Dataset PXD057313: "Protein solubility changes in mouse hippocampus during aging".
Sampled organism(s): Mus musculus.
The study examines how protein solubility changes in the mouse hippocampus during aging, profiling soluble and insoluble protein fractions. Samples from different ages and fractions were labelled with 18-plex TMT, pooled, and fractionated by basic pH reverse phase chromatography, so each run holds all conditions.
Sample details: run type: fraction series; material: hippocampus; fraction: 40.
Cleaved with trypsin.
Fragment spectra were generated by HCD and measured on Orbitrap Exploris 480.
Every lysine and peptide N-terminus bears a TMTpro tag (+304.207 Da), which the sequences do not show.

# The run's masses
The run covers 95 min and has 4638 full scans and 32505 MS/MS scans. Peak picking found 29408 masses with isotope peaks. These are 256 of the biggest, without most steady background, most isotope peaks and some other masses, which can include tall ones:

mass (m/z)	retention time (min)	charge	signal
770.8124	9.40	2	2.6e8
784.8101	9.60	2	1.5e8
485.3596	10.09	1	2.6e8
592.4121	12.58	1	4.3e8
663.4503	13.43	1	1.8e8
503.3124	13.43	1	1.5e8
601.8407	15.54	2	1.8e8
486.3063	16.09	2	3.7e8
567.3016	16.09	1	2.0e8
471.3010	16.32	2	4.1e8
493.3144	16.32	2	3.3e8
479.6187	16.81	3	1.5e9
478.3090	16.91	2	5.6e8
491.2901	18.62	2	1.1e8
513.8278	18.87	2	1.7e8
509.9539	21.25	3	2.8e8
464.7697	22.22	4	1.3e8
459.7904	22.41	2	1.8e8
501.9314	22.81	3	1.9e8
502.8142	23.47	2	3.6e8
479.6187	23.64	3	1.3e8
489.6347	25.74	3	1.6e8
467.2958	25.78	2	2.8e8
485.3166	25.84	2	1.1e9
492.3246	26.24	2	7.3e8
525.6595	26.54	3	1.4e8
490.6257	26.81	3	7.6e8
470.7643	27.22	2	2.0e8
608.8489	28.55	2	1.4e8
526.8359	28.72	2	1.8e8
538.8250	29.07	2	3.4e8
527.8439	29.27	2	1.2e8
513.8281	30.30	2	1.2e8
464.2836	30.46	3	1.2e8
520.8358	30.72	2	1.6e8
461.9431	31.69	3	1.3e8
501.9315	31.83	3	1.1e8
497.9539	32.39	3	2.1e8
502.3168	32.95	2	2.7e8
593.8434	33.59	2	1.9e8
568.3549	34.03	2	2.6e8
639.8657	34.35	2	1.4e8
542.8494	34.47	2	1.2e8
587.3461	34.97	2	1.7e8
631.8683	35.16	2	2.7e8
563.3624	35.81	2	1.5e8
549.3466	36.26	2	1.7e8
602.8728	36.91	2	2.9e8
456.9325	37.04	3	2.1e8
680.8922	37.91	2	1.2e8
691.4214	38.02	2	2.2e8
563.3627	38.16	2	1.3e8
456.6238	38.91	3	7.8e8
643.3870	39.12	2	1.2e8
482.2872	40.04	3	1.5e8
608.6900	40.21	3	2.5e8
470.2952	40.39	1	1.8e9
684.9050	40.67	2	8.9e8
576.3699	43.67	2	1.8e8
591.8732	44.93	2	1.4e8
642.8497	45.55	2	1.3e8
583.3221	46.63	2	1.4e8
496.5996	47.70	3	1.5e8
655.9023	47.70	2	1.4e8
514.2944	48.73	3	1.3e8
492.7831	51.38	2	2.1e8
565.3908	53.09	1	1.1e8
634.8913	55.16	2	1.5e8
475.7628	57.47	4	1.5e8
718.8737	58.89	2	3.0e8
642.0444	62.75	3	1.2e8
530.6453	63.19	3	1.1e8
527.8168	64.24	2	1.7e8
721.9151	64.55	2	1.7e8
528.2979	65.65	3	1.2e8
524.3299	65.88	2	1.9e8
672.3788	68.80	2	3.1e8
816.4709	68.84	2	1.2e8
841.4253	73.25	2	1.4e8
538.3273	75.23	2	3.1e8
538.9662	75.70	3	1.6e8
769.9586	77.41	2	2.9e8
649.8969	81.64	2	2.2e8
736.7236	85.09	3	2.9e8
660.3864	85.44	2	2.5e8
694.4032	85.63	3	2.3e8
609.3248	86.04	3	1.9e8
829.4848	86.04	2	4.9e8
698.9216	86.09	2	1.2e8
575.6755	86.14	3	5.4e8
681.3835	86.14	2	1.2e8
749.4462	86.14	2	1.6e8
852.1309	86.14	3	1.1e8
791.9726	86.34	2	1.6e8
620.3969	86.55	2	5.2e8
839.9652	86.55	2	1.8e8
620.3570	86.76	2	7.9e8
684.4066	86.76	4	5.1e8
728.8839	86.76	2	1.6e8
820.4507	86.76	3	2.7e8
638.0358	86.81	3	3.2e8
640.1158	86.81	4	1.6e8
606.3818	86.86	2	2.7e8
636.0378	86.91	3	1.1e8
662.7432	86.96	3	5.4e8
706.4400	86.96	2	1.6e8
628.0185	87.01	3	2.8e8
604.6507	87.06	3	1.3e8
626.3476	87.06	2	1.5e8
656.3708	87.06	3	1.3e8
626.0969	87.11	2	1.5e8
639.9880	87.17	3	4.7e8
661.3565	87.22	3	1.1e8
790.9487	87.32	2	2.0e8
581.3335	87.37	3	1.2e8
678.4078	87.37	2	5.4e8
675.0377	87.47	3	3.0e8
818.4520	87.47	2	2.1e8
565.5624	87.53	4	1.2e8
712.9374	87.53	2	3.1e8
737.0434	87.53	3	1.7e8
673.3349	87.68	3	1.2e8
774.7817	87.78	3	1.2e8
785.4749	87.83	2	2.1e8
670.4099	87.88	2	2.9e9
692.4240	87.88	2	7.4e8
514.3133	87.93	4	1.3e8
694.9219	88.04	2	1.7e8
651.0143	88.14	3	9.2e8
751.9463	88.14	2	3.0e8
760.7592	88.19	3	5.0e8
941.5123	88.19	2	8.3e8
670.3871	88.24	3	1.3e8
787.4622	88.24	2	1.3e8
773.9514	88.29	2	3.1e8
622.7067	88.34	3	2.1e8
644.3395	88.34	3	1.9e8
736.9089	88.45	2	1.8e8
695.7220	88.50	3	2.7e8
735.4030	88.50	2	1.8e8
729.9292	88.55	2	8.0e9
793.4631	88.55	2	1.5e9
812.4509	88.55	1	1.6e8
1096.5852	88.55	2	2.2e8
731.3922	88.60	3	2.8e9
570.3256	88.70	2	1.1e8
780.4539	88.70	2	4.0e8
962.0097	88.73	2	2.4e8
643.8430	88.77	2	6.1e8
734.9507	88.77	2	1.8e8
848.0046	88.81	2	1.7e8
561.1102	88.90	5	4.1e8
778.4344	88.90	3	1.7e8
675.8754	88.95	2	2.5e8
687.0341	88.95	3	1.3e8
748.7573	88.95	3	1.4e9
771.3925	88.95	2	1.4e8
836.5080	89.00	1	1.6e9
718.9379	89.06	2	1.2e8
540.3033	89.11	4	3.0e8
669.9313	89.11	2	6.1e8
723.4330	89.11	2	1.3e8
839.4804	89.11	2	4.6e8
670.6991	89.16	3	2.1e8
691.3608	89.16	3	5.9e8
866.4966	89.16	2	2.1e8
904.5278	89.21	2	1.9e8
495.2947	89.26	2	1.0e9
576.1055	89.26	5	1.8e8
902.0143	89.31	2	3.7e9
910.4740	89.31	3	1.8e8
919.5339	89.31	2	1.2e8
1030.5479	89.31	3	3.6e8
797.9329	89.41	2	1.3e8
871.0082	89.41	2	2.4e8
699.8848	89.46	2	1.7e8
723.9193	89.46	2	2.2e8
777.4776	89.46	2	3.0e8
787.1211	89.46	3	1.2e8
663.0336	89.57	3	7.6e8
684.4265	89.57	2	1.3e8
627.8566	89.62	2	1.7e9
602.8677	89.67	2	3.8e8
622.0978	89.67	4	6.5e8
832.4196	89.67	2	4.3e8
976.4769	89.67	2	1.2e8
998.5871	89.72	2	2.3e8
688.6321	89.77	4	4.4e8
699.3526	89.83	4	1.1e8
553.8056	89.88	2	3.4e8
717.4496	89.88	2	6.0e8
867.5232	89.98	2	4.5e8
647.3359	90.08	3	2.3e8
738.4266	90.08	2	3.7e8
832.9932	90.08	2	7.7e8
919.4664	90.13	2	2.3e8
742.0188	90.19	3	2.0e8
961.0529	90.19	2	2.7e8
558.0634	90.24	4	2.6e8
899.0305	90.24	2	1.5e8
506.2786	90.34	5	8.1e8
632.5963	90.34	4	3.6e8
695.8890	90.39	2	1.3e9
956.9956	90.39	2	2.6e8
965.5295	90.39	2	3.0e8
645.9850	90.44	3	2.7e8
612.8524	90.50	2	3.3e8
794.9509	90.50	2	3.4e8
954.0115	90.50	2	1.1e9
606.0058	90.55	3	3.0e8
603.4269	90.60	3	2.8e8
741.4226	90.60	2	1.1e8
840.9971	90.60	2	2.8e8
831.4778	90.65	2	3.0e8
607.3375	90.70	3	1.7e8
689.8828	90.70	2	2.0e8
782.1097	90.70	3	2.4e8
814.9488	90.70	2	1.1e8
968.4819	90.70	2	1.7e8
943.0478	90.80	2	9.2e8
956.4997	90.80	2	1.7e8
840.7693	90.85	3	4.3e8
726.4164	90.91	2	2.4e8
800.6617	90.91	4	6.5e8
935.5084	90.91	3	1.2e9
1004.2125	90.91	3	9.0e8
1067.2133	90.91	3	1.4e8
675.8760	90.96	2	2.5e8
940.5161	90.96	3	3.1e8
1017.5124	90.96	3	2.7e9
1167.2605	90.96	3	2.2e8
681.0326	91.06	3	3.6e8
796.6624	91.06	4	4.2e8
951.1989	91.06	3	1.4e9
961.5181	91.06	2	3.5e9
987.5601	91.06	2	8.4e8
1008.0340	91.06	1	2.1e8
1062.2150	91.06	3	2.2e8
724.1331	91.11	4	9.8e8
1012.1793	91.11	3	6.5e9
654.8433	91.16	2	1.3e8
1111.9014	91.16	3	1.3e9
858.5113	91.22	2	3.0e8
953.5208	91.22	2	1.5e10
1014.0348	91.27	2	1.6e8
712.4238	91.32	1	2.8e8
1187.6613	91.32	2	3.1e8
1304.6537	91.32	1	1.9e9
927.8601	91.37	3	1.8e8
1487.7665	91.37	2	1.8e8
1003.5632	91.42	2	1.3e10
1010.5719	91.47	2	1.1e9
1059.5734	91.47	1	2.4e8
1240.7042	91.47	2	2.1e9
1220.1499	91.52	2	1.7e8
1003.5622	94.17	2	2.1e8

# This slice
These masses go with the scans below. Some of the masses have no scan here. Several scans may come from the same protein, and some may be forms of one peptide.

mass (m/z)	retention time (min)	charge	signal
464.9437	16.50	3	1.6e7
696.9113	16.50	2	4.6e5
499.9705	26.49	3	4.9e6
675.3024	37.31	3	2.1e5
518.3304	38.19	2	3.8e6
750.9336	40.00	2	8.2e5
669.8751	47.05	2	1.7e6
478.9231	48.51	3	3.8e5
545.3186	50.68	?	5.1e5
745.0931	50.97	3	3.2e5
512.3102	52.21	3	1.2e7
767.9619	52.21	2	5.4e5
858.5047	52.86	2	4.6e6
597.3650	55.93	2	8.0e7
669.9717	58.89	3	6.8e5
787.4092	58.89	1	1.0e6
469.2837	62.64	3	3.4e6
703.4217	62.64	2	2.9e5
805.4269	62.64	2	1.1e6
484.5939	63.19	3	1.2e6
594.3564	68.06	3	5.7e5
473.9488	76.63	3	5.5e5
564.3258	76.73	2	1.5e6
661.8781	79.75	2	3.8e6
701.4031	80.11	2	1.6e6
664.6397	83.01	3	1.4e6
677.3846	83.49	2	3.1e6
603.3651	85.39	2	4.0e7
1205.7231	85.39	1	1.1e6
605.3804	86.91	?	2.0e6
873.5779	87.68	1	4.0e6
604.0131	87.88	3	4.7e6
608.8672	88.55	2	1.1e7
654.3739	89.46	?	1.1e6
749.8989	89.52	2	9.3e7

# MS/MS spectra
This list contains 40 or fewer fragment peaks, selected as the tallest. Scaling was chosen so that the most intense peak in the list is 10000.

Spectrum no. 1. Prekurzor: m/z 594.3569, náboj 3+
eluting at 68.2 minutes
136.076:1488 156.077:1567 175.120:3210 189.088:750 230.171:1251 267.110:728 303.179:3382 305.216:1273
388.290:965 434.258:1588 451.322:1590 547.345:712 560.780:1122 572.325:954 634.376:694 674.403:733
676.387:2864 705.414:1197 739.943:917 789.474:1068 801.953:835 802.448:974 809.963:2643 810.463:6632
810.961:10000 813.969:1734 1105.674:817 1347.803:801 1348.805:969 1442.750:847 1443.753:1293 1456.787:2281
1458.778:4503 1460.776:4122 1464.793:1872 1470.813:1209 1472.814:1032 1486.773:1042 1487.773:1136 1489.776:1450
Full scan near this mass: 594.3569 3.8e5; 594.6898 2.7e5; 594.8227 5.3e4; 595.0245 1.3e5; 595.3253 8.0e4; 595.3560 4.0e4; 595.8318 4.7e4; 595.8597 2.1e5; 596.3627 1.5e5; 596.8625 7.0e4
Peak identities: 175.120 [y1+], 303.179 [y2+], 1105.674 [y6+], 1347.803 [y8+], 674.403 [y8++], 434.258 [b1+], 547.345 [b2+], 676.387 [b3+], 789.474 [b4+], 739.943 [b7++], 305.216 [tag ion], 1348.805 [y8+ isotope]
Peptide: ELELQKEQR
Estimated probability: 0.99

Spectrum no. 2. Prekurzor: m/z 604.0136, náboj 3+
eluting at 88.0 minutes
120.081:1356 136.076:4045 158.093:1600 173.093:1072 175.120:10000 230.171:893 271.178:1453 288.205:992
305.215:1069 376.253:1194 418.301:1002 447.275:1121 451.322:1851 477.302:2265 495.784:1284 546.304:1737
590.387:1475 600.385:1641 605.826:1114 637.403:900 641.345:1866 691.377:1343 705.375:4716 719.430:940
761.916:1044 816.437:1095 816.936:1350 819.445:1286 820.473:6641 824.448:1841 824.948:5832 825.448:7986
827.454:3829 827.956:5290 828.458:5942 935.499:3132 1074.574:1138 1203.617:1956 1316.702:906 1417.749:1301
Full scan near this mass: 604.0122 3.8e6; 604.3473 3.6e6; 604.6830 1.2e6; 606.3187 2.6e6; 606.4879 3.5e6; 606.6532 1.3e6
Peak identities: 175.120 [y1+], 288.205 [y2+], 600.385 [y5+], 820.473 [y7+], 935.499 [y8+], 546.304 [y9++], 376.253 [b1+], 477.302 [b2+], 590.387 [b3+], 719.430 [b4+], 495.784 [b6++], 605.826 [b8++], 641.345 [b9++], 705.375 [b10++], 761.916 [b11++], 158.093 [y1-NH3+], 271.178 [y2-NH3+], 1074.574 [y9-NH3+], 1203.617 [y10-NH3+], 1316.702 [y11-NH3+], 1417.749 [y12-NH3+], 136.076 [Imm-Y], 305.215 [tag ion]
Peptide: ATIERDGYAQILR
Estimated probability: 0.99

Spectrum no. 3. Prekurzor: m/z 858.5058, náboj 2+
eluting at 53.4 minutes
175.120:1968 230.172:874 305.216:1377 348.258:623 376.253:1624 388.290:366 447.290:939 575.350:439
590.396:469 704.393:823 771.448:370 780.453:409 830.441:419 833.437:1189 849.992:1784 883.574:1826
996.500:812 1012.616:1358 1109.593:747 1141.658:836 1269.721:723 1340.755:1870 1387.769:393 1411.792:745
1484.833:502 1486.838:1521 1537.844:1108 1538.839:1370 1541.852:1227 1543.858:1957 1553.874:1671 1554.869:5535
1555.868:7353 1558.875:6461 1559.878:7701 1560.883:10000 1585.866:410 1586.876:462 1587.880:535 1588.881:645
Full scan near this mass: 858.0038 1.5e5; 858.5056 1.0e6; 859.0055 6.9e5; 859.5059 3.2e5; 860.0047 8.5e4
Peak identities: 175.120 [y1+], 883.574 [y4+], 1012.616 [y5+], 1141.658 [y6+], 1269.721 [y7+], 1340.755 [y8+], 376.253 [b1+], 447.290 [b2+], 575.350 [b3+], 704.393 [b4+], 833.437 [b5+], 996.500 [b6+], 1109.593 [b7+], 771.448 [b8++], 590.396 [y2-NH3+], 348.258 [a1+], 849.992 [prec-NH3++], 305.216 [tag ion]
Peptide: AAQEEYIKR
Estimated probability: 0.99

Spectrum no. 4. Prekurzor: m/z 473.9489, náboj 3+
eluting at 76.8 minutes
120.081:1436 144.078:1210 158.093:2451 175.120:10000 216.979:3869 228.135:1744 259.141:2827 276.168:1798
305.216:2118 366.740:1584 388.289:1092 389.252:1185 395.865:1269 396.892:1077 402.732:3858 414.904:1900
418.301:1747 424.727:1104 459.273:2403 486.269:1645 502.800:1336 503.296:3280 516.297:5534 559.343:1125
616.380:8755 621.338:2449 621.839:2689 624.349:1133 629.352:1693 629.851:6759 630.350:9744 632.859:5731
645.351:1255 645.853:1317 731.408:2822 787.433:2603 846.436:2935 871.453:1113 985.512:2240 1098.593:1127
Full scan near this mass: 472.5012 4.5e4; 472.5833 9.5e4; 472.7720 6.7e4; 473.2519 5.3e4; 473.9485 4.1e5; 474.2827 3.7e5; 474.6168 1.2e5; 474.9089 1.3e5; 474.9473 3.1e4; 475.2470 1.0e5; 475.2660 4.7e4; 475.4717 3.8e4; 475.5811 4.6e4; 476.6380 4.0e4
Peak identities: 175.120 [y1+], 276.168 [y2+], 389.252 [y3+], 503.296 [y4+], 616.380 [y5+], 731.408 [y6+], 846.436 [y7+], 418.301 [b1+], 402.732 [b4++], 459.273 [b5++], 516.297 [b6++], 158.093 [y1-NH3+], 259.141 [y2-NH3+], 486.269 [y4-NH3+], 985.512 [y8-NH3+], 787.433 [b4-NH3+], 228.135 [internal-LN], 305.216 [tag ion]
Peptide: LRDDLNITR
Estimated probability: 0.99

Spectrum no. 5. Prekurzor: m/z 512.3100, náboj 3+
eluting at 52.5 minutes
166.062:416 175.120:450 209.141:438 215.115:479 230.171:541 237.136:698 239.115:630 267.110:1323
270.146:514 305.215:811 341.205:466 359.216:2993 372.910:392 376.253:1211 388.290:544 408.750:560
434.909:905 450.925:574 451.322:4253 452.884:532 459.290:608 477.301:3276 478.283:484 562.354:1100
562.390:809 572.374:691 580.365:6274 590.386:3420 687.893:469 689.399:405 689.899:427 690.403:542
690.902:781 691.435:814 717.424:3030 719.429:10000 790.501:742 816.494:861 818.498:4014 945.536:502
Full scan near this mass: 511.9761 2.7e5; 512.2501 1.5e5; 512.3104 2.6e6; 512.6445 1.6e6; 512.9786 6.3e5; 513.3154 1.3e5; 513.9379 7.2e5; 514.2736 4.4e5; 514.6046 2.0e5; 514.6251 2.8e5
Peak identities: 451.322 [y1+], 580.365 [y2+], 717.424 [y3+], 359.216 [y3++], 816.494 [y4+], 408.750 [y4++], 945.536 [y5+], 376.253 [b1+], 477.301 [b2+], 590.386 [b3+], 719.429 [b4+], 818.498 [b5+], 478.283 [b6++], 562.354 [y2-H2O+], 459.290 [b2-H2O+], 572.374 [b3-H2O+], 562.390 [a3+], 691.435 [a4+], 790.501 [a5+], 209.141 [internal-VH-CO], 237.136 [internal-VH], 239.115 [internal-HE-CO], 267.110 [internal-HE], 305.215 [tag ion]
Peptide: ATIEVHEK
Estimated probability: 0.99

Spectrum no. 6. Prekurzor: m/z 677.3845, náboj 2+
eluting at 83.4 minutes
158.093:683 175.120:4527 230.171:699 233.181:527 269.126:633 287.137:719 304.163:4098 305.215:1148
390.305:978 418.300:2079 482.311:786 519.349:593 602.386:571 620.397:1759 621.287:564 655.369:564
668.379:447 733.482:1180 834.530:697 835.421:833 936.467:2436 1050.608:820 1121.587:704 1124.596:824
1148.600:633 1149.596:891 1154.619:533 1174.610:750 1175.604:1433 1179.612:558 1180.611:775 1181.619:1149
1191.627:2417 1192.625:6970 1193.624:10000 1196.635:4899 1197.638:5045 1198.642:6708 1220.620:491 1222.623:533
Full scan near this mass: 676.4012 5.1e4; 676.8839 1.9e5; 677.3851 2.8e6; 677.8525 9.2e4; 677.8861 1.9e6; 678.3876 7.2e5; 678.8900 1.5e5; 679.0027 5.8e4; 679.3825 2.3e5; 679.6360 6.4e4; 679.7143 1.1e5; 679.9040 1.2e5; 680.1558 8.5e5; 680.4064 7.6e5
Peak identities: 175.120 [y1+], 304.163 [y2+], 621.287 [y5+], 835.421 [y7+], 936.467 [y8+], 418.300 [b1+], 519.349 [b2+], 620.397 [b3+], 733.482 [b4+], 834.530 [b5+], 1050.608 [b7+], 158.093 [y1-NH3+], 287.137 [y2-NH3+], 602.386 [b3-H2O+], 390.305 [a1+], 668.379 [prec-H2O++], 305.215 [tag ion]
Peptide: ITTLTSEER
Estimated probability: 0.99

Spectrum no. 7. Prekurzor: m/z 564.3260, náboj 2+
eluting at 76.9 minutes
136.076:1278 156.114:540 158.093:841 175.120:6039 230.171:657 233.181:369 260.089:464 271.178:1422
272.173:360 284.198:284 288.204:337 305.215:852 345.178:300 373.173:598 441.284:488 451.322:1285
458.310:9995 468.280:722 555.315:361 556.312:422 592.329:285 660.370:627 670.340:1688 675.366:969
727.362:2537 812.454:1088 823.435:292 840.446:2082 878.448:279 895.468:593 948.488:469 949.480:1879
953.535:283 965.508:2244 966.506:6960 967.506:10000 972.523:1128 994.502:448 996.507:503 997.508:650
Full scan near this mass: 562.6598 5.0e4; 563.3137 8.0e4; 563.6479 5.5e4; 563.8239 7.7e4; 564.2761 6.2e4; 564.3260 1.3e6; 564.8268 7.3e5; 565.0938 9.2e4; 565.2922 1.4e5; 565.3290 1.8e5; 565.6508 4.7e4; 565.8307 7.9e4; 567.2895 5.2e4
Peak identities: 175.120 [y1+], 288.204 [y2+], 458.310 [y4+], 660.370 [y6+], 468.280 [b1+], 555.315 [b2+], 670.340 [b3+], 727.362 [b4+], 840.446 [b5+], 953.535 [b6+], 158.093 [y1-NH3+], 271.178 [y2-NH3+], 441.284 [y4-NH3+], 556.312 [y5-NH3+], 812.454 [a5+], 260.089 [internal-SDG], 284.198 [internal-GLL], 373.173 [internal-SDGL], 136.076 [Imm-Y], 305.215 [tag ion]
Peptide: YSDGLLR
Estimated probability: 0.98

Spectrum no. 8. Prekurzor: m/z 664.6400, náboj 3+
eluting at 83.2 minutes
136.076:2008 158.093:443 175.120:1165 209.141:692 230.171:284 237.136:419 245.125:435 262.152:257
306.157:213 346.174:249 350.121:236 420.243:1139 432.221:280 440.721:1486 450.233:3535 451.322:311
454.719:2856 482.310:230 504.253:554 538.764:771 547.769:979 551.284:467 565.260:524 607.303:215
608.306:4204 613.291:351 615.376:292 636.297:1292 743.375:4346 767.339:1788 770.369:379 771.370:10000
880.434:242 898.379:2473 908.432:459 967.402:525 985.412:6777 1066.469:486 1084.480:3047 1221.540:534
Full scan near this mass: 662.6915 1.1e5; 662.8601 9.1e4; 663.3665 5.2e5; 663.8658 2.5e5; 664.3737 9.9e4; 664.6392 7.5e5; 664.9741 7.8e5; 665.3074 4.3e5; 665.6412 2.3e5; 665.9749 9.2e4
Peak identities: 175.120 [y1+], 262.152 [y2+], 450.233 [y4+], 565.260 [y5+], 636.297 [y6+], 767.339 [y7+], 898.379 [y8+], 985.412 [y9+], 1084.480 [y10+], 1221.540 [y11+], 420.243 [b1+], 551.284 [b2+], 608.306 [b3+], 771.370 [b4+], 908.432 [b5+], 454.719 [b5++], 504.253 [b6++], 547.769 [b7++], 613.291 [b8++], 158.093 [y1-NH3+], 245.125 [y2-NH3+], 346.174 [y3-NH3+], 432.221 [y4-H2O+], 967.402 [y9-H2O+], 1066.469 [y10-H2O+], 538.764 [b7-H2O++], 743.375 [a4+], 880.434 [a5+], 209.141 [internal-HV-CO], 237.136 [internal-HV], 350.121 [internal-SMM], 136.076 [Imm-Y]
Peptide: DMGYHVSMMADSTSR
Estimated probability: 0.99

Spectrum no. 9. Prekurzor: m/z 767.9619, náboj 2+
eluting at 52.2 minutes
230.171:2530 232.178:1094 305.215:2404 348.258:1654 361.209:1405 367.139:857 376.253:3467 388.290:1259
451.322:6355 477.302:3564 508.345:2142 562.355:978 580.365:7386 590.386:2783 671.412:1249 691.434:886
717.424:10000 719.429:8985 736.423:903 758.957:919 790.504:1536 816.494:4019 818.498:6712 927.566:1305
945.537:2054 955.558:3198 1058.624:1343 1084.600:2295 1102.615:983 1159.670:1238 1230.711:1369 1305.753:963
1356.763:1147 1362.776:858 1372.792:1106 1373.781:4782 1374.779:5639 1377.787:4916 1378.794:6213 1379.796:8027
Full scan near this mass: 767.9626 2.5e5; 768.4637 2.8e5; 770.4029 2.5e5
Same neutral mass as scan 5, at another charge and at about the same time. The peaks in common include that scan's b3+, b4+, b5+, y1+, y2+, y3+, y4+ and y5+.
Peak identities: 451.322 [y1+], 580.365 [y2+], 717.424 [y3+], 816.494 [y4+], 945.537 [y5+], 1058.624 [y6+], 1159.670 [y7+], 376.253 [b1+], 477.302 [b2+], 590.386 [b3+], 719.429 [b4+], 818.498 [b5+], 955.558 [b6+], 1084.600 [b7+], 562.355 [y2-H2O+], 348.258 [a1+], 691.434 [a4+], 790.504 [a5+], 927.566 [a6+], 758.957 [prec-H2O++], 305.215 [tag ion]
Peptide: ATIEVHEK
Estimated probability: 0.99

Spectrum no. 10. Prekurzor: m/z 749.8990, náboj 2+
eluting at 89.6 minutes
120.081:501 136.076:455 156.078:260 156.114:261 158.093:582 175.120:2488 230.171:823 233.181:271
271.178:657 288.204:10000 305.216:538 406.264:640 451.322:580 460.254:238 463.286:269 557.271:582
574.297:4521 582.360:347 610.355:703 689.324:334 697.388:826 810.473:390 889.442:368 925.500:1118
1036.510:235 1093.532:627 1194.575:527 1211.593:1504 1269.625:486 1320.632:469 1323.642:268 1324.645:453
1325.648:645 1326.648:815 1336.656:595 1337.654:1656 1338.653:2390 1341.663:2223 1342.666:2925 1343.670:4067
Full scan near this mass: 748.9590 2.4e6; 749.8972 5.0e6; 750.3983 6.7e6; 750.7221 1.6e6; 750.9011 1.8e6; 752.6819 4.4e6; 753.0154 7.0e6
Peak identities: 175.120 [y1+], 288.204 [y2+], 460.254 [y4+], 574.297 [y5+], 689.324 [y6+], 889.442 [y8+], 1036.510 [y9+], 1093.532 [y10+], 406.264 [b1+], 463.286 [b2+], 610.355 [b3+], 697.388 [b4+], 810.473 [b5+], 925.500 [b6+], 1211.593 [b9+], 158.093 [y1-NH3+], 271.178 [y2-NH3+], 557.271 [y5-NH3+], 1194.575 [b9-NH3+], 582.360 [a3+], 120.081 [Imm-F], 305.216 [tag ion]
Peptide: TGFSLDNGDLR
Estimated probability: 0.99

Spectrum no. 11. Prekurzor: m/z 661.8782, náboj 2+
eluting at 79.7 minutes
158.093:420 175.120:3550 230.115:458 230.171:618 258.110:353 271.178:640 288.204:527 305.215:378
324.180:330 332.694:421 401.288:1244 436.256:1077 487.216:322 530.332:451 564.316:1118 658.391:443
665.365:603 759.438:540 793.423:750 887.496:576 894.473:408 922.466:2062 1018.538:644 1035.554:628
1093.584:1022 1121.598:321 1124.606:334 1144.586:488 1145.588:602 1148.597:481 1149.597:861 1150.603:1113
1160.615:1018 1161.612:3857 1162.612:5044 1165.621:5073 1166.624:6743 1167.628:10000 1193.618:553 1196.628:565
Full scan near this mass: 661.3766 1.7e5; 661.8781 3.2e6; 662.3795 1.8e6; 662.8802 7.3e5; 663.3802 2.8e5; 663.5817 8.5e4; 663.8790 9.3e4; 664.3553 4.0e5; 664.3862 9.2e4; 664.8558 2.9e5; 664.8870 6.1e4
Peak identities: 175.120 [y1+], 288.204 [y2+], 401.288 [y3+], 530.332 [y4+], 658.391 [y5+], 759.438 [y6+], 887.496 [y7+], 436.256 [b1+], 564.316 [b2+], 665.365 [b3+], 793.423 [b4+], 922.466 [b5+], 1035.554 [b6+], 158.093 [y1-NH3+], 271.178 [y2-NH3+], 894.473 [a5+], 487.216 [internal-QTQE], 305.215 [tag ion]
Peptide: MQTQEILR
Estimated probability: 0.99

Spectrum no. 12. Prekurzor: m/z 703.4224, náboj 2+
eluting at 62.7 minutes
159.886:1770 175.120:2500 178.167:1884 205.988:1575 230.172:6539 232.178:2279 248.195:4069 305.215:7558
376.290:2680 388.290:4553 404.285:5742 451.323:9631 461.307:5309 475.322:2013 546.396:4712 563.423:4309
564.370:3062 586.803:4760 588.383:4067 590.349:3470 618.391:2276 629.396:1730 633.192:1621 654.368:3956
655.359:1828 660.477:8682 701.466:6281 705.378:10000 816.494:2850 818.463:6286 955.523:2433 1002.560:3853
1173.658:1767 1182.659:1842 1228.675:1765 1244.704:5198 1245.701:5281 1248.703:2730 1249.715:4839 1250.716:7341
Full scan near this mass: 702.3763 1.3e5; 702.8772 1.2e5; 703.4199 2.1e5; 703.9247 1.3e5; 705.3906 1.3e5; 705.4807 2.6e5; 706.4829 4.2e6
Peak identities: 451.323 [y1+], 588.383 [y2+], 701.466 [y3+], 816.494 [y4+], 1002.560 [y6+], 404.285 [b1+], 475.322 [b2+], 590.349 [b3+], 705.378 [b4+], 818.463 [b5+], 955.523 [b6+], 376.290 [a1+], 305.215 [tag ion]
Peptide: VADDLHK
Estimated probability: 0.99

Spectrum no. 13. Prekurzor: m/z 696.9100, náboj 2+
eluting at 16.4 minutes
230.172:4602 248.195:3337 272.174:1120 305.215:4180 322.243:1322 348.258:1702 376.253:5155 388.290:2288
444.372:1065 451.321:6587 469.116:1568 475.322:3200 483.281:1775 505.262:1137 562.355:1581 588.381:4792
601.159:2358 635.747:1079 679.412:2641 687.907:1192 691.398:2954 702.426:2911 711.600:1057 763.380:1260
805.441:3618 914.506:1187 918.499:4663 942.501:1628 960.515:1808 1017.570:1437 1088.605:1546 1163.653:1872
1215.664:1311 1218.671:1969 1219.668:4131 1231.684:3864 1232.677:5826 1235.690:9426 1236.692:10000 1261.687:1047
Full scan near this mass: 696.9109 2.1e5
Peak identities: 451.321 [y1+], 588.381 [y2+], 702.426 [y3+], 918.499 [y5+], 1017.570 [y6+], 376.253 [b1+], 475.322 [b2+], 562.355 [b3+], 691.398 [b4+], 805.441 [b5+], 942.501 [b6+], 348.258 [a1+], 914.506 [a6+], 687.907 [prec-H2O++], 305.215 [tag ion]
Peptide: AVSENHK
Estimated probability: 0.99

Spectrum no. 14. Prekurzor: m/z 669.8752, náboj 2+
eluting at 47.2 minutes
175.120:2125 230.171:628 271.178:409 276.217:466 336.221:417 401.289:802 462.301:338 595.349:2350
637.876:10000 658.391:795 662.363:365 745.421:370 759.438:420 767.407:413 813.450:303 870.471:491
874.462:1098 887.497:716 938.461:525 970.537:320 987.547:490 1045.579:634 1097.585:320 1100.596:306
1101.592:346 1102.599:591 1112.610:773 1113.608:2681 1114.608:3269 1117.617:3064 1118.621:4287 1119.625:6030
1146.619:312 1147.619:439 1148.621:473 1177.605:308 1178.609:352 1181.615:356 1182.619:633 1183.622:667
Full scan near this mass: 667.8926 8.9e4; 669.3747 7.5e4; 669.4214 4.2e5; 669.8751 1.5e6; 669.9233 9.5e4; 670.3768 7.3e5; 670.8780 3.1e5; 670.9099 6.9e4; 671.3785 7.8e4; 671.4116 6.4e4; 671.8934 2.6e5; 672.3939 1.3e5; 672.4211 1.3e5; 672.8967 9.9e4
Against scan 11, this peptide measures about 15.99 Da heavier. Recurring here: that scan's y1+, y3+, y5+, y6+ and y7+. Shifted by that mass: scan 11's b5+ to 938.461.
Peak identities: 175.120 [y1+], 401.289 [y3+], 658.391 [y5+], 759.438 [y6+], 887.497 [y7+], 938.461 [b5+], 271.178 [y2-NH3+], 870.471 [y7-NH3+], 745.421 [b4-CH4SO+], 874.462 [b5-CH4SO+], 987.547 [b6-CH4SO+], 1146.619 [b7-H2O+], 637.876 [prec-CH4SO++], 1147.619 [b7-H2O+ isotope], 1148.621 [b7-H2O+ 2nd isotope]
Peptide: M[+15.9949]QTQEILR
Estimated probability: 0.90

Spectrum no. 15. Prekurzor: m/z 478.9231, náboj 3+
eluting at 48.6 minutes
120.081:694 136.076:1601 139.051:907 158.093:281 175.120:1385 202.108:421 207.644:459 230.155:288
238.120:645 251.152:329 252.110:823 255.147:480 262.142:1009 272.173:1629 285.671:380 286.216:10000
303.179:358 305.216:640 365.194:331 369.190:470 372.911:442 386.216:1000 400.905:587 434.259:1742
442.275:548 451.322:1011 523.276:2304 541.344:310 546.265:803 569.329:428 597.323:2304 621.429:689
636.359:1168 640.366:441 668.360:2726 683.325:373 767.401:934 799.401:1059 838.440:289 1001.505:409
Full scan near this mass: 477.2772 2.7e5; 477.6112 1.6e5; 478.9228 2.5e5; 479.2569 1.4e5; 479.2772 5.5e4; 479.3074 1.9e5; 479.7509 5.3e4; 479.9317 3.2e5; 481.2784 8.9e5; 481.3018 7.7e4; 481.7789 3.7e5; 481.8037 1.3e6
Peak identities: 175.120 [y1+], 272.173 [y2+], 386.216 [y3+], 523.276 [y4+], 262.142 [y4++], 636.359 [y5+], 767.401 [y6+], 838.440 [y7+], 1001.505 [y8+], 434.259 [b1+], 597.323 [b2+], 668.360 [b3+], 799.401 [b4+], 158.093 [y1-NH3+], 255.147 [y2-NH3+], 369.190 [y3-NH3+], 569.329 [a2+], 640.366 [a3+], 251.152 [internal-LH], 252.110 [internal-HN], 365.194 [internal-LHN], 136.076 [Imm-Y], 305.216 [tag ion]
Peptide: EYAMLHNPR
Estimated probability: 0.99

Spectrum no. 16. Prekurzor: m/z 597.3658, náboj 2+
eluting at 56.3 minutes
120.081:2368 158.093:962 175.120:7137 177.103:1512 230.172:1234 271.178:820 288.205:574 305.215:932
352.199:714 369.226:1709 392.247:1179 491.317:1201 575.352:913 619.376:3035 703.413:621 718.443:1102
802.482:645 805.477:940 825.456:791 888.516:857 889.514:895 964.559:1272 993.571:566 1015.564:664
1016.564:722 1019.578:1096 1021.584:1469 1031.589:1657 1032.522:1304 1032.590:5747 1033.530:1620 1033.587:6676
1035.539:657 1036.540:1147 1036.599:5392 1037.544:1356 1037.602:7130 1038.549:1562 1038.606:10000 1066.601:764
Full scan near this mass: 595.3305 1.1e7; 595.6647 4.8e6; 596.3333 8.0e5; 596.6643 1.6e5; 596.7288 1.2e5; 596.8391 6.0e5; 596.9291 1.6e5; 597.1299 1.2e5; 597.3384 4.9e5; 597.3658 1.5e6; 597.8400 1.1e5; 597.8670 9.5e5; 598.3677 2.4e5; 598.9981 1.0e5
Peak identities: 175.120 [y1+], 288.205 [y2+], 575.352 [y5+], 703.413 [y6+], 802.482 [y7+], 392.247 [b1+], 491.317 [b2+], 619.376 [b3+], 718.443 [b4+], 805.477 [b5+], 158.093 [y1-NH3+], 271.178 [y2-NH3+], 888.516 [b6-H2O+], 305.215 [tag ion], 889.514 [b6-H2O+ isotope]
Peptide: SVQVSTLR
Estimated probability: 0.99

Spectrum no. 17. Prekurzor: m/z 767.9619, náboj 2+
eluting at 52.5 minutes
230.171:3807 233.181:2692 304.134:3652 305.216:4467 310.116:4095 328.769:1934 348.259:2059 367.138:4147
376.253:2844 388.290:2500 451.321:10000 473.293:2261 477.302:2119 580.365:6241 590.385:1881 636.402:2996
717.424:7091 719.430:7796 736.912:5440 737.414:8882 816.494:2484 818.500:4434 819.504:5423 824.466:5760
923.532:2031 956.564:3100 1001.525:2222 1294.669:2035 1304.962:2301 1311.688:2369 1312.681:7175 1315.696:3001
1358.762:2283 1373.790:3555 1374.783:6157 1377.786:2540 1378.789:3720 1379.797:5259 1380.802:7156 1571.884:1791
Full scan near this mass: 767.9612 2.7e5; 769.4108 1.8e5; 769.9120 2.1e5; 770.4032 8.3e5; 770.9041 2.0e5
Same precursor as scan 9 and at about the same time. Shared peaks include scan 9's b2+, b3+, b4+, b5+, y1+, y2+, y3+ and y4+.
Peak identities: 451.321 [y1+], 580.365 [y2+], 717.424 [y3+], 816.494 [y4+], 376.253 [b1+], 477.302 [b2+], 590.385 [b3+], 719.430 [b4+], 818.500 [b5+], 348.259 [a1+], 305.216 [tag ion]
Peptide: ATIEVHEK
Estimated probability: 0.99

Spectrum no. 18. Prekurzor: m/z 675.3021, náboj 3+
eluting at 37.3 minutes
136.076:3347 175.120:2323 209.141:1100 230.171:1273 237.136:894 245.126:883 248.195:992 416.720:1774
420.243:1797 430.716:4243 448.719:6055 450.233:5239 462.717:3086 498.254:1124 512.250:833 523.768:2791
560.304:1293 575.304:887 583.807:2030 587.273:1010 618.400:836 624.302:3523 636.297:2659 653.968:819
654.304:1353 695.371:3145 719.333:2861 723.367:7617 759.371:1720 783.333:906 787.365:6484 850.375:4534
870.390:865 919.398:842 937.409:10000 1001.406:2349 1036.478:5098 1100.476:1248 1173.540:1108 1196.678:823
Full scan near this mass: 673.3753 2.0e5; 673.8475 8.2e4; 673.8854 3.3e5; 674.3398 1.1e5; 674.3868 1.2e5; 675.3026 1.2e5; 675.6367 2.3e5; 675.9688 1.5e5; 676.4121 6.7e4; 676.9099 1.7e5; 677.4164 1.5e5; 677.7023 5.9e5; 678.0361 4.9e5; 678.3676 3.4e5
Against scan 8, the neutral mass is about 31.99 Da heavier. The peaks in common include that scan's b1+, y1+, y4+ and y6+.
Peak identities: 175.120 [y1+], 450.233 [y4+], 636.297 [y6+], 783.333 [y7+], 1001.406 [y9+], 1100.476 [y10+], 420.243 [b1+], 624.302 [b3+], 787.365 [b4+], 462.717 [b5++], 512.250 [b6++], 245.126 [y2-NH3+], 719.333 [y7-CH4SO+], 850.375 [y8-CH4SO+], 937.409 [y9-CH4SO+], 1036.478 [y10-CH4SO+], 1173.540 [y11-CH4SO+], 560.304 [b3-CH4SO+], 723.367 [b4-CH4SO+], 759.371 [a4+], 653.968 [prec-CH4SO+++], 136.076 [Imm-Y], 654.304 [prec-CH4SO+++ isotope]
Peptide: DM[+15.9949]GYHVSMM[+15.9949]ADSTSR
Estimated probability: 0.90
Lower-ranked matches: DM[+15.9949]GYHVSM[+15.9949]MADSTSR 0.05

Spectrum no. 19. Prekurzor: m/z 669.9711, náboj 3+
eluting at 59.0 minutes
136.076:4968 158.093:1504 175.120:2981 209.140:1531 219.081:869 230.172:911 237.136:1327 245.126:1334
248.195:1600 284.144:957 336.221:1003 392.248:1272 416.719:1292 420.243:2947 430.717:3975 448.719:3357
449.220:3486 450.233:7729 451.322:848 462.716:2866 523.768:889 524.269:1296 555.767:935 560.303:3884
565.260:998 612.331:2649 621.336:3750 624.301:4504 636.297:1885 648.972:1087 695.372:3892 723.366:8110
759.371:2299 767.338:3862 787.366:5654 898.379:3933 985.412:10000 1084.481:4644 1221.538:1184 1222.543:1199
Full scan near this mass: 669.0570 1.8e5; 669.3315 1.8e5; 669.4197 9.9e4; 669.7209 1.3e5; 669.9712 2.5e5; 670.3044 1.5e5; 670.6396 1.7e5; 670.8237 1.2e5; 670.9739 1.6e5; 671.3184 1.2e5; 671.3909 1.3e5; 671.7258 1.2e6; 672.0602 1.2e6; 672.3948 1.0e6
Compared with scan 18, this peptide measures about 15.99 Da lighter. The peaks in common include that scan's b1+, b3+, b4+, b5++, y1+, y4+ and y6+. Moved by the same mass: scan 18's y7+ to 767.338, y9+ to 985.412, y10+ to 1084.481.
Peak identities: 175.120 [y1+], 450.233 [y4+], 565.260 [y5+], 636.297 [y6+], 767.338 [y7+], 898.379 [y8+], 985.412 [y9+], 1084.481 [y10+], 1221.538 [y11+], 420.243 [b1+], 624.301 [b3+], 787.366 [b4+], 462.716 [b5++], 555.767 [b7++], 158.093 [y1-NH3+], 245.126 [y2-NH3+], 560.303 [b3-CH4SO+], 723.366 [b4-CH4SO+], 392.248 [a1+], 759.371 [a4+], 209.140 [internal-HV-CO], 219.081 [internal-SM], 237.136 [internal-HV], 136.076 [Imm-Y], 1222.543 [y11+ isotope]
Peptide: DM[+15.9949]GYHVSMMADSTSR
Estimated probability: 0.99

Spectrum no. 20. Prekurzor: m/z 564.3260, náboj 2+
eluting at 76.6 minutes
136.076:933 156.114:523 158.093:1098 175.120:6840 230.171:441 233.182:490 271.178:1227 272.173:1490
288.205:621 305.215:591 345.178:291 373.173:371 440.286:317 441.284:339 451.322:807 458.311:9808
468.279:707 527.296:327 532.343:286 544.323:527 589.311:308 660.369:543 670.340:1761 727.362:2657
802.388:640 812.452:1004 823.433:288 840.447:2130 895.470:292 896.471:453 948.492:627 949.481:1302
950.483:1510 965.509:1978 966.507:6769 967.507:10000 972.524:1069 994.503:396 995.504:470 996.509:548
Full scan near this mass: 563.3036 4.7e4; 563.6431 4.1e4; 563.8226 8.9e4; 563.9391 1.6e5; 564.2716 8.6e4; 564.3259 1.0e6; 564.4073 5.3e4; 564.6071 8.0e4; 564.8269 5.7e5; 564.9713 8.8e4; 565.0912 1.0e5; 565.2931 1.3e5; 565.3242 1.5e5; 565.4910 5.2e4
The same precursor as scan 7 and at about the same time. The peaks in common include that scan's b1+, b3+, b4+, b5+, y1+, y2+, y4+ and y6+.
Peak identities: 175.120 [y1+], 288.205 [y2+], 458.311 [y4+], 660.369 [y6+], 468.279 [b1+], 670.340 [b3+], 727.362 [b4+], 840.447 [b5+], 158.093 [y1-NH3+], 271.178 [y2-NH3+], 441.284 [y4-NH3+], 440.286 [a1+], 812.452 [a5+], 373.173 [internal-SDGL], 136.076 [Imm-Y], 305.215 [tag ion]
Peptide: YSDGLLR
Estimated probability: 0.95

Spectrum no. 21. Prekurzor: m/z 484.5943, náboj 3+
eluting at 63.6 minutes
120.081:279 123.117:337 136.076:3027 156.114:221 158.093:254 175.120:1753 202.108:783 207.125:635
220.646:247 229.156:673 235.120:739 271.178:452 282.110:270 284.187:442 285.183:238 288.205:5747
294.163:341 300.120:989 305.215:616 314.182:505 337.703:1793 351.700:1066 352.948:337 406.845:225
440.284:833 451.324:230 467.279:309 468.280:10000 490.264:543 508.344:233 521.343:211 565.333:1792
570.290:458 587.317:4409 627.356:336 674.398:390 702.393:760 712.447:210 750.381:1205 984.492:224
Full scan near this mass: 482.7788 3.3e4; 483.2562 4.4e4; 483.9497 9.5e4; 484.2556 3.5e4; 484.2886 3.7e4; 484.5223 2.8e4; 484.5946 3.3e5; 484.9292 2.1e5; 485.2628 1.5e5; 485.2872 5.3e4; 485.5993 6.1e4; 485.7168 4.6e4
Peak identities: 175.120 [y1+], 288.205 [y2+], 490.264 [y4+], 587.317 [y5+], 294.163 [y5++], 750.381 [y6+], 984.492 [y8+], 468.280 [b1+], 565.333 [b2+], 702.393 [b3+], 351.700 [b3++], 158.093 [y1-NH3+], 271.178 [y2-NH3+], 570.290 [y5-NH3+], 440.284 [a1+], 674.398 [a3+], 207.125 [internal-PH-CO], 235.120 [internal-PH], 282.110 [internal-PSD-H2O], 300.120 [internal-PSD], 136.076 [Imm-Y], 305.215 [tag ion]
Peptide: YPHYPSDLR
Estimated probability: 0.99

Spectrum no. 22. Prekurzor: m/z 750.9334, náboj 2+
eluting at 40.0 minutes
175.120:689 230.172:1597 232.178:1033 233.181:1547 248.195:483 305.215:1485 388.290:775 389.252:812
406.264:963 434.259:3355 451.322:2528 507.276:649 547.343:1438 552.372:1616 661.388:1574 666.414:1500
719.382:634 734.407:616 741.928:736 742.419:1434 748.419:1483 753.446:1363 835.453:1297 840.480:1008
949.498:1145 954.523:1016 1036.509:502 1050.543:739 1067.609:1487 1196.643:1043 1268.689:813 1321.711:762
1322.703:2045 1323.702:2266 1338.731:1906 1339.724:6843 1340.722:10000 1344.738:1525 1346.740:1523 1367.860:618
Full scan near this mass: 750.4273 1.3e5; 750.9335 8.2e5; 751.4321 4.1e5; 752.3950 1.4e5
Peak identities: 451.322 [y1+], 552.372 [y2+], 666.414 [y3+], 753.446 [y4+], 840.480 [y5+], 954.523 [y6+], 1067.609 [y7+], 434.259 [b1+], 547.343 [b2+], 661.388 [b3+], 748.419 [b4+], 835.453 [b5+], 949.498 [b6+], 1050.543 [b7+], 406.264 [a1+], 741.928 [prec-H2O++], 742.419 [prec-NH3++], 305.215 [tag ion]
Peptide: ELNSSNTK
Estimated probability: 0.99

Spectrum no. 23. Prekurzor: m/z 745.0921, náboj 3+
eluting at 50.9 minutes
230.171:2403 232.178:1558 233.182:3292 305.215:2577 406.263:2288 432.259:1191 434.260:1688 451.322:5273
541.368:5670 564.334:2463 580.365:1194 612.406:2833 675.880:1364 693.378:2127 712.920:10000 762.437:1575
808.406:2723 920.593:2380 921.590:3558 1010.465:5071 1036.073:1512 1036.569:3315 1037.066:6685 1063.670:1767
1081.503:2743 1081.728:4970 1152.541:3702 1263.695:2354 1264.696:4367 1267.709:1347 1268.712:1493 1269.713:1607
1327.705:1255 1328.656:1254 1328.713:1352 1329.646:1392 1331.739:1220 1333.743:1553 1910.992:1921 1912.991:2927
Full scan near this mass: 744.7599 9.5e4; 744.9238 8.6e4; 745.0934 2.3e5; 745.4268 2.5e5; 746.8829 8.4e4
Peak identities: 451.322 [y1+], 1081.728 [y4+], 541.368 [y4++], 612.406 [y6++], 406.263 [b1+], 564.334 [b3+], 693.378 [b4+], 808.406 [b5+], 1010.465 [b7+], 1081.503 [b8+], 1152.541 [b9+], 762.437 [y9-NH3++], 305.215 [tag ion]
Peptide: TSAEDSDAAPTKK
Estimated probability: 0.99

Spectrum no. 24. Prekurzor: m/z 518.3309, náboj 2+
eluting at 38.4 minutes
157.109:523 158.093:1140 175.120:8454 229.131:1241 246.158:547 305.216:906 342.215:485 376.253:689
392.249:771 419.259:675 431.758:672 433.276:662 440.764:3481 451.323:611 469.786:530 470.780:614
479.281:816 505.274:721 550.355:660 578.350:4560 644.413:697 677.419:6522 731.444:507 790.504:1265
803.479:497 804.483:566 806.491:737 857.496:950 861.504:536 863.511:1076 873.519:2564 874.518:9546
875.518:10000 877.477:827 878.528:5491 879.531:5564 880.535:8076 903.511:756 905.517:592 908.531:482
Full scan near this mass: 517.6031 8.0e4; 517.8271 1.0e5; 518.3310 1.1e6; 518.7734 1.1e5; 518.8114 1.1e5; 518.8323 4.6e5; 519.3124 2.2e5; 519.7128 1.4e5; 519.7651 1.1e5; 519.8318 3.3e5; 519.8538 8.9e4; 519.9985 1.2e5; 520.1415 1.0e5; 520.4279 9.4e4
Peak identities: 175.120 [y1+], 246.158 [y2+], 644.413 [y6+], 392.249 [b1+], 479.281 [b2+], 578.350 [b3+], 677.419 [b4+], 790.504 [b5+], 157.109 [y1-H2O+], 158.093 [y1-NH3+], 229.131 [y2-NH3+], 342.215 [y3-NH3+], 550.355 [a3+], 305.216 [tag ion]
Peptide: SSVVIAR
Estimated probability: 0.99

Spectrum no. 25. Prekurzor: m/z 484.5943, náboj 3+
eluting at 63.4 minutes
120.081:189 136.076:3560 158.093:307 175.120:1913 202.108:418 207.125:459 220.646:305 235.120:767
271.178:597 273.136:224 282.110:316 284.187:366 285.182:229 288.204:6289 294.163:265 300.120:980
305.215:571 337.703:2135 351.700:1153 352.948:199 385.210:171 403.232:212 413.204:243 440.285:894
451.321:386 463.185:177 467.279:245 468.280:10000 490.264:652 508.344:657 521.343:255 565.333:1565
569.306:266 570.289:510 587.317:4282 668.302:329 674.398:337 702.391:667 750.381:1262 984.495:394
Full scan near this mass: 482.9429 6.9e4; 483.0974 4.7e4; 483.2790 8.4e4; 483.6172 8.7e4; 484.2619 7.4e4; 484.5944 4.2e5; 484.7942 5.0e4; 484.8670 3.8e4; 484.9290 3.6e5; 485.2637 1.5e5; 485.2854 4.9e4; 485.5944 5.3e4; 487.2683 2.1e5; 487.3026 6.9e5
The same precursor as scan 21 and at about the same time. Shared peaks include scan 21's b3++, y1+, y2+, y4+, y5+, y5++, y6+ and y8+.
Peak identities: 175.120 [y1+], 288.204 [y2+], 403.232 [y3+], 490.264 [y4+], 587.317 [y5+], 294.163 [y5++], 750.381 [y6+], 984.495 [y8+], 468.280 [b1+], 565.333 [b2+], 702.391 [b3+], 351.700 [b3++], 158.093 [y1-NH3+], 271.178 [y2-NH3+], 569.306 [y5-H2O+], 570.289 [y5-NH3+], 440.285 [a1+], 674.398 [a3+], 207.125 [internal-PH-CO], 235.120 [internal-PH], 282.110 [internal-PSD-H2O], 300.120 [internal-PSD], 413.204 [internal-PSDL], 463.185 [internal-YPSD], 136.076 [Imm-Y], 305.215 [tag ion]
Peptide: YPHYPSDLR
Estimated probability: 0.99

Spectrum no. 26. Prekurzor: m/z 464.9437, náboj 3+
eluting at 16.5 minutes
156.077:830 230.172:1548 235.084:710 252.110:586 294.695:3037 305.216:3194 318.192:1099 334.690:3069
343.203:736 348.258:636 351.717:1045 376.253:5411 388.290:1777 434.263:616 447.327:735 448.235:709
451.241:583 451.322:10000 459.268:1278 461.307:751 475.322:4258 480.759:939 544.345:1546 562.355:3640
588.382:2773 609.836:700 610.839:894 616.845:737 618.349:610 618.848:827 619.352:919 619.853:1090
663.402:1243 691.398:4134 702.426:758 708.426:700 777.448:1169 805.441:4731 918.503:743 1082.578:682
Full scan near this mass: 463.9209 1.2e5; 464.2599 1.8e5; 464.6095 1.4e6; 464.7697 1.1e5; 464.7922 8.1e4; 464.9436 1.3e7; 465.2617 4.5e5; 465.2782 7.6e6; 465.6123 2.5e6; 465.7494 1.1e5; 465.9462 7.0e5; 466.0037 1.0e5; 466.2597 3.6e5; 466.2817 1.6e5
Same neutral mass as scan 13, in a different charge state and at about the same time. The peaks in common include scan 13's b2+, b3+, b4+, b5+, y1+, y2+, y3+ and y5+.
Peak identities: 451.322 [y1+], 588.382 [y2+], 294.695 [y2++], 702.426 [y3+], 351.717 [y3++], 918.503 [y5+], 376.253 [b1+], 475.322 [b2+], 562.355 [b3+], 691.398 [b4+], 805.441 [b5+], 343.203 [y3-NH3++], 451.241 [y5-NH3++], 544.345 [b3-H2O+], 348.258 [a1+], 447.327 [a2+], 663.402 [a4+], 777.448 [a5+], 459.268 [prec-NH3+++], 252.110 [internal-NH], 305.216 [tag ion]
Peptide: AVSENHK
Estimated probability: 0.99

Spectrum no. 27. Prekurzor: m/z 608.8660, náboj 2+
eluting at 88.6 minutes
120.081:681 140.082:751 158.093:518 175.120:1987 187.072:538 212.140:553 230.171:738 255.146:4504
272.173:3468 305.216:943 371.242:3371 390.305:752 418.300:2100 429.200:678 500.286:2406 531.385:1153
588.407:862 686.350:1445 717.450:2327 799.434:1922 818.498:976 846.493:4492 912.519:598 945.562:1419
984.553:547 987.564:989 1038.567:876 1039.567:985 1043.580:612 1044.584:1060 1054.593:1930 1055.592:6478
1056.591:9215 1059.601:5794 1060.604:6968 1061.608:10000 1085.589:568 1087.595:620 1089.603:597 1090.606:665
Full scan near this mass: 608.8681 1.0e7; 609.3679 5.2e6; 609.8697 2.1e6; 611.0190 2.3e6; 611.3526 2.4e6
Peak identities: 175.120 [y1+], 272.173 [y2+], 371.242 [y3+], 500.286 [y4+], 686.350 [y6+], 799.434 [y7+], 418.300 [b1+], 531.385 [b2+], 588.407 [b3+], 717.450 [b4+], 846.493 [b5+], 945.562 [b6+], 158.093 [y1-NH3+], 255.146 [y2-NH3+], 390.305 [a1+], 818.498 [a5+], 429.200 [internal-LGEE], 305.216 [tag ion]
Peptide: LLGEEVPR
Estimated probability: 0.99

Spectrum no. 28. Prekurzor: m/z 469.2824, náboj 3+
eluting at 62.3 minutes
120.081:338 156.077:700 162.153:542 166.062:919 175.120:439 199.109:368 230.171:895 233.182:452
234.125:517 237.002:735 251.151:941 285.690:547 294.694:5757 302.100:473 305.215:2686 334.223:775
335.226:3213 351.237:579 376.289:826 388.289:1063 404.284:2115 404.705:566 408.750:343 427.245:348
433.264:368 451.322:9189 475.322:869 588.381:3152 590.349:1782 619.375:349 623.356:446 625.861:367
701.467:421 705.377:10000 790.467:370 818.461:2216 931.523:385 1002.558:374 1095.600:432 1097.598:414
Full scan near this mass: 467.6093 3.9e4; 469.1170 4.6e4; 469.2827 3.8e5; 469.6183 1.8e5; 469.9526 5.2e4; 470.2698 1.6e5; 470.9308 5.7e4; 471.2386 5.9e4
Same neutral mass as scan 12, at another charge and at about the same time. Recurring here: that scan's b2+, b3+, b4+, b5+, y1+, y2+, y3+ and y6+.
Peak identities: 451.322 [y1+], 588.381 [y2+], 294.694 [y2++], 701.467 [y3+], 351.237 [y3++], 408.750 [y4++], 931.523 [y5+], 1002.558 [y6+], 404.284 [b1+], 475.322 [b2+], 590.349 [b3+], 705.377 [b4+], 818.461 [b5+], 376.289 [a1+], 790.467 [a5+], 251.151 [internal-LH], 302.100 [internal-ADD], 305.215 [tag ion]
Peptide: VADDLHK
Estimated probability: 0.99

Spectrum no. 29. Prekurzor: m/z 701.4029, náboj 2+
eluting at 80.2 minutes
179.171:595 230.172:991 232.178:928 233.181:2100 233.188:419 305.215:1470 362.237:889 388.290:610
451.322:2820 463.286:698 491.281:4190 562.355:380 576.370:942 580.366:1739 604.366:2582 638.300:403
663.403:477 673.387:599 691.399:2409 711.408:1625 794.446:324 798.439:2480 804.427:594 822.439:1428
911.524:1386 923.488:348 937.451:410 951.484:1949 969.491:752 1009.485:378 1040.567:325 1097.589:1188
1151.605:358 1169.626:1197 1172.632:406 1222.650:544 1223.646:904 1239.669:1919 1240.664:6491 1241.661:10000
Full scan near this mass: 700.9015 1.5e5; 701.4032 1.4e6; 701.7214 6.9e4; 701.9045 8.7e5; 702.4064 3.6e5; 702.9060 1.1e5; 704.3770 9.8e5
Peak identities: 451.322 [y1+], 580.366 [y2+], 711.408 [y3+], 798.439 [y4+], 911.524 [y5+], 1040.567 [y6+], 362.237 [b1+], 491.281 [b2+], 604.366 [b3+], 691.399 [b4+], 822.439 [b5+], 951.484 [b6+], 562.355 [y2-H2O+], 673.387 [b4-H2O+], 804.427 [b5-H2O+], 463.286 [a2+], 576.370 [a3+], 663.403 [a4+], 794.446 [a5+], 923.488 [a6+], 305.215 [tag ion]
Peptide: GEISMEK
Estimated probability: 0.99

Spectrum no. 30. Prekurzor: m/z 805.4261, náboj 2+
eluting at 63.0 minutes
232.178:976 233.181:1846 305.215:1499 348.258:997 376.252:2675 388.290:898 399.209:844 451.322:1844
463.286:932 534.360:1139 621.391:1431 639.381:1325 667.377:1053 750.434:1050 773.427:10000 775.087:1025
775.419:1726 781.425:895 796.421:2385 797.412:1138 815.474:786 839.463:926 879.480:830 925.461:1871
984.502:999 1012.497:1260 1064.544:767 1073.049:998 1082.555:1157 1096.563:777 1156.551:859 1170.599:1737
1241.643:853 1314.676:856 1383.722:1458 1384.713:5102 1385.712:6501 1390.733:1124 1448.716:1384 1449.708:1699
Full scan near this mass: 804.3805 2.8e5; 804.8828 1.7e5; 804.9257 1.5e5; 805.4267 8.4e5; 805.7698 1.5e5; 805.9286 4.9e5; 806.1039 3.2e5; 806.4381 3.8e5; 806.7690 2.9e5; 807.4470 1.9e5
Peak identities: 451.322 [y1+], 376.252 [b1+], 463.286 [b2+], 667.377 [b4+], 796.421 [b5+], 925.461 [b6+], 1012.497 [b7+], 534.360 [y2-CH4SO+], 621.391 [y3-CH4SO+], 750.434 [y4-CH4SO+], 797.412 [y4-NH3+], 399.209 [y4-NH3++], 879.480 [y5-CH4SO+], 1170.599 [y8-CH4SO+], 348.258 [a1+], 639.381 [a4+], 984.502 [a7+], 773.427 [prec-CH4SO++], 305.215 [tag ion]
Peptide: ASGFEESM[+15.9949]K
Estimated probability: 0.99

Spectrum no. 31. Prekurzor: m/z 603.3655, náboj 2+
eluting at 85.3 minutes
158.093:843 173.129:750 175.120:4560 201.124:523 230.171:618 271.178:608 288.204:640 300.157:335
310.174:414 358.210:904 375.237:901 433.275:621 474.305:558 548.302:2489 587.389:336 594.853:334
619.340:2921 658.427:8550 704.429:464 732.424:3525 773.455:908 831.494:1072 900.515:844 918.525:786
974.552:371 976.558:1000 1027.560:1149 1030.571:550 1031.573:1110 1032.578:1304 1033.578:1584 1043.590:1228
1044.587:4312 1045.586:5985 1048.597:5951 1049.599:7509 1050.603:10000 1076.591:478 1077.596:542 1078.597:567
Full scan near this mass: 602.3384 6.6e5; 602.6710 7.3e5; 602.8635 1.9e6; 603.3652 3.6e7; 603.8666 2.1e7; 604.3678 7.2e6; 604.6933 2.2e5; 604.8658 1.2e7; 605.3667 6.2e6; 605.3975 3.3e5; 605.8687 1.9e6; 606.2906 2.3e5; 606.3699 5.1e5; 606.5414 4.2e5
Peak identities: 175.120 [y1+], 288.204 [y2+], 375.237 [y3+], 474.305 [y4+], 587.389 [y5+], 658.427 [y6+], 773.455 [y7+], 433.275 [b1+], 548.302 [b2+], 619.340 [b3+], 732.424 [b4+], 831.494 [b5+], 918.525 [b6+], 158.093 [y1-NH3+], 271.178 [y2-NH3+], 358.210 [y3-NH3+], 900.515 [b6-H2O+], 704.429 [a4+], 594.853 [prec-NH3++], 173.129 [internal-SL-CO], 201.124 [internal-SL], 300.157 [internal-DAL]
Peptide: QDALVSLR
Estimated probability: 0.99

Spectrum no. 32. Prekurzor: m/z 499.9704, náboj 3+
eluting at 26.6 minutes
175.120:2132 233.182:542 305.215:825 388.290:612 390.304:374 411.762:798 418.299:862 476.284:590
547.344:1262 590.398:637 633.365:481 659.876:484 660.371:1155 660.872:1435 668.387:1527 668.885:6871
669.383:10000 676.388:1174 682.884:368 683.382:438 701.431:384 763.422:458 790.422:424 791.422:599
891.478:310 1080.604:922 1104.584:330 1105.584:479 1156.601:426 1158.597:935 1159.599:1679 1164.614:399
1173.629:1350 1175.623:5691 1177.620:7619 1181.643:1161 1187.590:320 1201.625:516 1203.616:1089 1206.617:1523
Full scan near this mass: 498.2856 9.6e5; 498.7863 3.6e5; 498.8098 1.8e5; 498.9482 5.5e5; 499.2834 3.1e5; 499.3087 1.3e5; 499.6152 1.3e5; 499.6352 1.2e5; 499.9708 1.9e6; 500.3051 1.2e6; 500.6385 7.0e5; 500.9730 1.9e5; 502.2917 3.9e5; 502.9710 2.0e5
Peak identities: 175.120 [y1+], 411.762 [y4++], 476.284 [y5++], 1080.604 [y6+], 418.299 [b1+], 547.344 [b2+], 676.388 [b3+], 763.422 [b4+], 891.478 [b5+], 590.398 [y2-NH3+], 390.304 [a1+], 305.215 [tag ion]
Peptide: IEESQKR
Estimated probability: 0.95

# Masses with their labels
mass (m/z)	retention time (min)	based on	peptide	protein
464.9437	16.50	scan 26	AVSENHK	Ptpa
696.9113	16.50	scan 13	AVSENHK	Ptpa
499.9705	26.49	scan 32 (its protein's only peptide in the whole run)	IEESQKR	Fam81a (rests on one peptide)
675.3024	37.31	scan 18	DM[+15.9949]GYHVSMM[+15.9949]ADSTSR (site uncertain)	Atp6v1a
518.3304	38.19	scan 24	SSVVIAR	Ktn1
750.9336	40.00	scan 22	ELNSSNTK	Plcb4
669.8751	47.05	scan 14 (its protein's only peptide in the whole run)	M[+15.9949]QTQEILR	Acsl6 (rests on one peptide)
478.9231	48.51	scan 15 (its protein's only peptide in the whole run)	EYAMLHNPR	Ezh1 (rests on one peptide)
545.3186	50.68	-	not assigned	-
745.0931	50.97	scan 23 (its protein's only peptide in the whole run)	TSAEDSDAAPTKK	Gnl2 (rests on one peptide)
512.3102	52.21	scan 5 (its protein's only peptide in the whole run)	ATIEVHEK	Chl1 (rests on one peptide)
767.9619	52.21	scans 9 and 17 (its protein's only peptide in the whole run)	ATIEVHEK	Chl1 (rests on one peptide)
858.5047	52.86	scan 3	AAQEEYIKR	Aldoa
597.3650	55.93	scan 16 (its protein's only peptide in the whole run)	SVQVSTLR	Arpc1a (rests on one peptide)
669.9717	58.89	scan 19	DM[+15.9949]GYHVSMMADSTSR	Atp6v1a
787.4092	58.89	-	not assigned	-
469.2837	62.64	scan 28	VADDLHK	Ktn1
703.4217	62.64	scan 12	VADDLHK	Ktn1
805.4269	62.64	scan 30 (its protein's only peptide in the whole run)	ASGFEESM[+15.9949]K	Prpf8 (rests on one peptide)
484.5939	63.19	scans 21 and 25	YPHYPSDLR	Slc4a3
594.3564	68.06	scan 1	ELELQKEQR	Sptan1
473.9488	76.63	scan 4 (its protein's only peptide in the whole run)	LRDDLNITR	Tnk2 (rests on one peptide)
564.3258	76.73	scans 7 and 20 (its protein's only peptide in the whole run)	YSDGLLR	Lzts1 (rests on one peptide)
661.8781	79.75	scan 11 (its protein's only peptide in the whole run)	MQTQEILR	Acsl6 (rests on one peptide)
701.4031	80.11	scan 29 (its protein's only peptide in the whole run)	GEISMEK	Mfap1a (rests on one peptide)
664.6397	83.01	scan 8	DMGYHVSMMADSTSR	Atp6v1a
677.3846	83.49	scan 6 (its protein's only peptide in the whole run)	ITTLTSEER	Fam107a (rests on one peptide)
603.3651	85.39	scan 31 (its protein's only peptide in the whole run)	QDALVSLR	Rufy3 (rests on one peptide)
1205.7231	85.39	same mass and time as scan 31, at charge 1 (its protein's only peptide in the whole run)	QDALVSLR	Rufy3 (rests on one peptide)
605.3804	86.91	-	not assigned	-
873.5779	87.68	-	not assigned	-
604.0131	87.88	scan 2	ATIERDGYAQILR	Aco2
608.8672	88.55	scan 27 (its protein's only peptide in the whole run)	LLGEEVPR	Sarm1 (rests on one peptide)
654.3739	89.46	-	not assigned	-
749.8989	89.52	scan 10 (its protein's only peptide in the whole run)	TGFSLDNGDLR	Nsfl1c (rests on one peptide)

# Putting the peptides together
- Scans 12, 24 and 28: 2 peptides of Kinectin (Ktn1, Q61595). These scans cover residues 372-378 and 1255-1261 of its 1327 residues.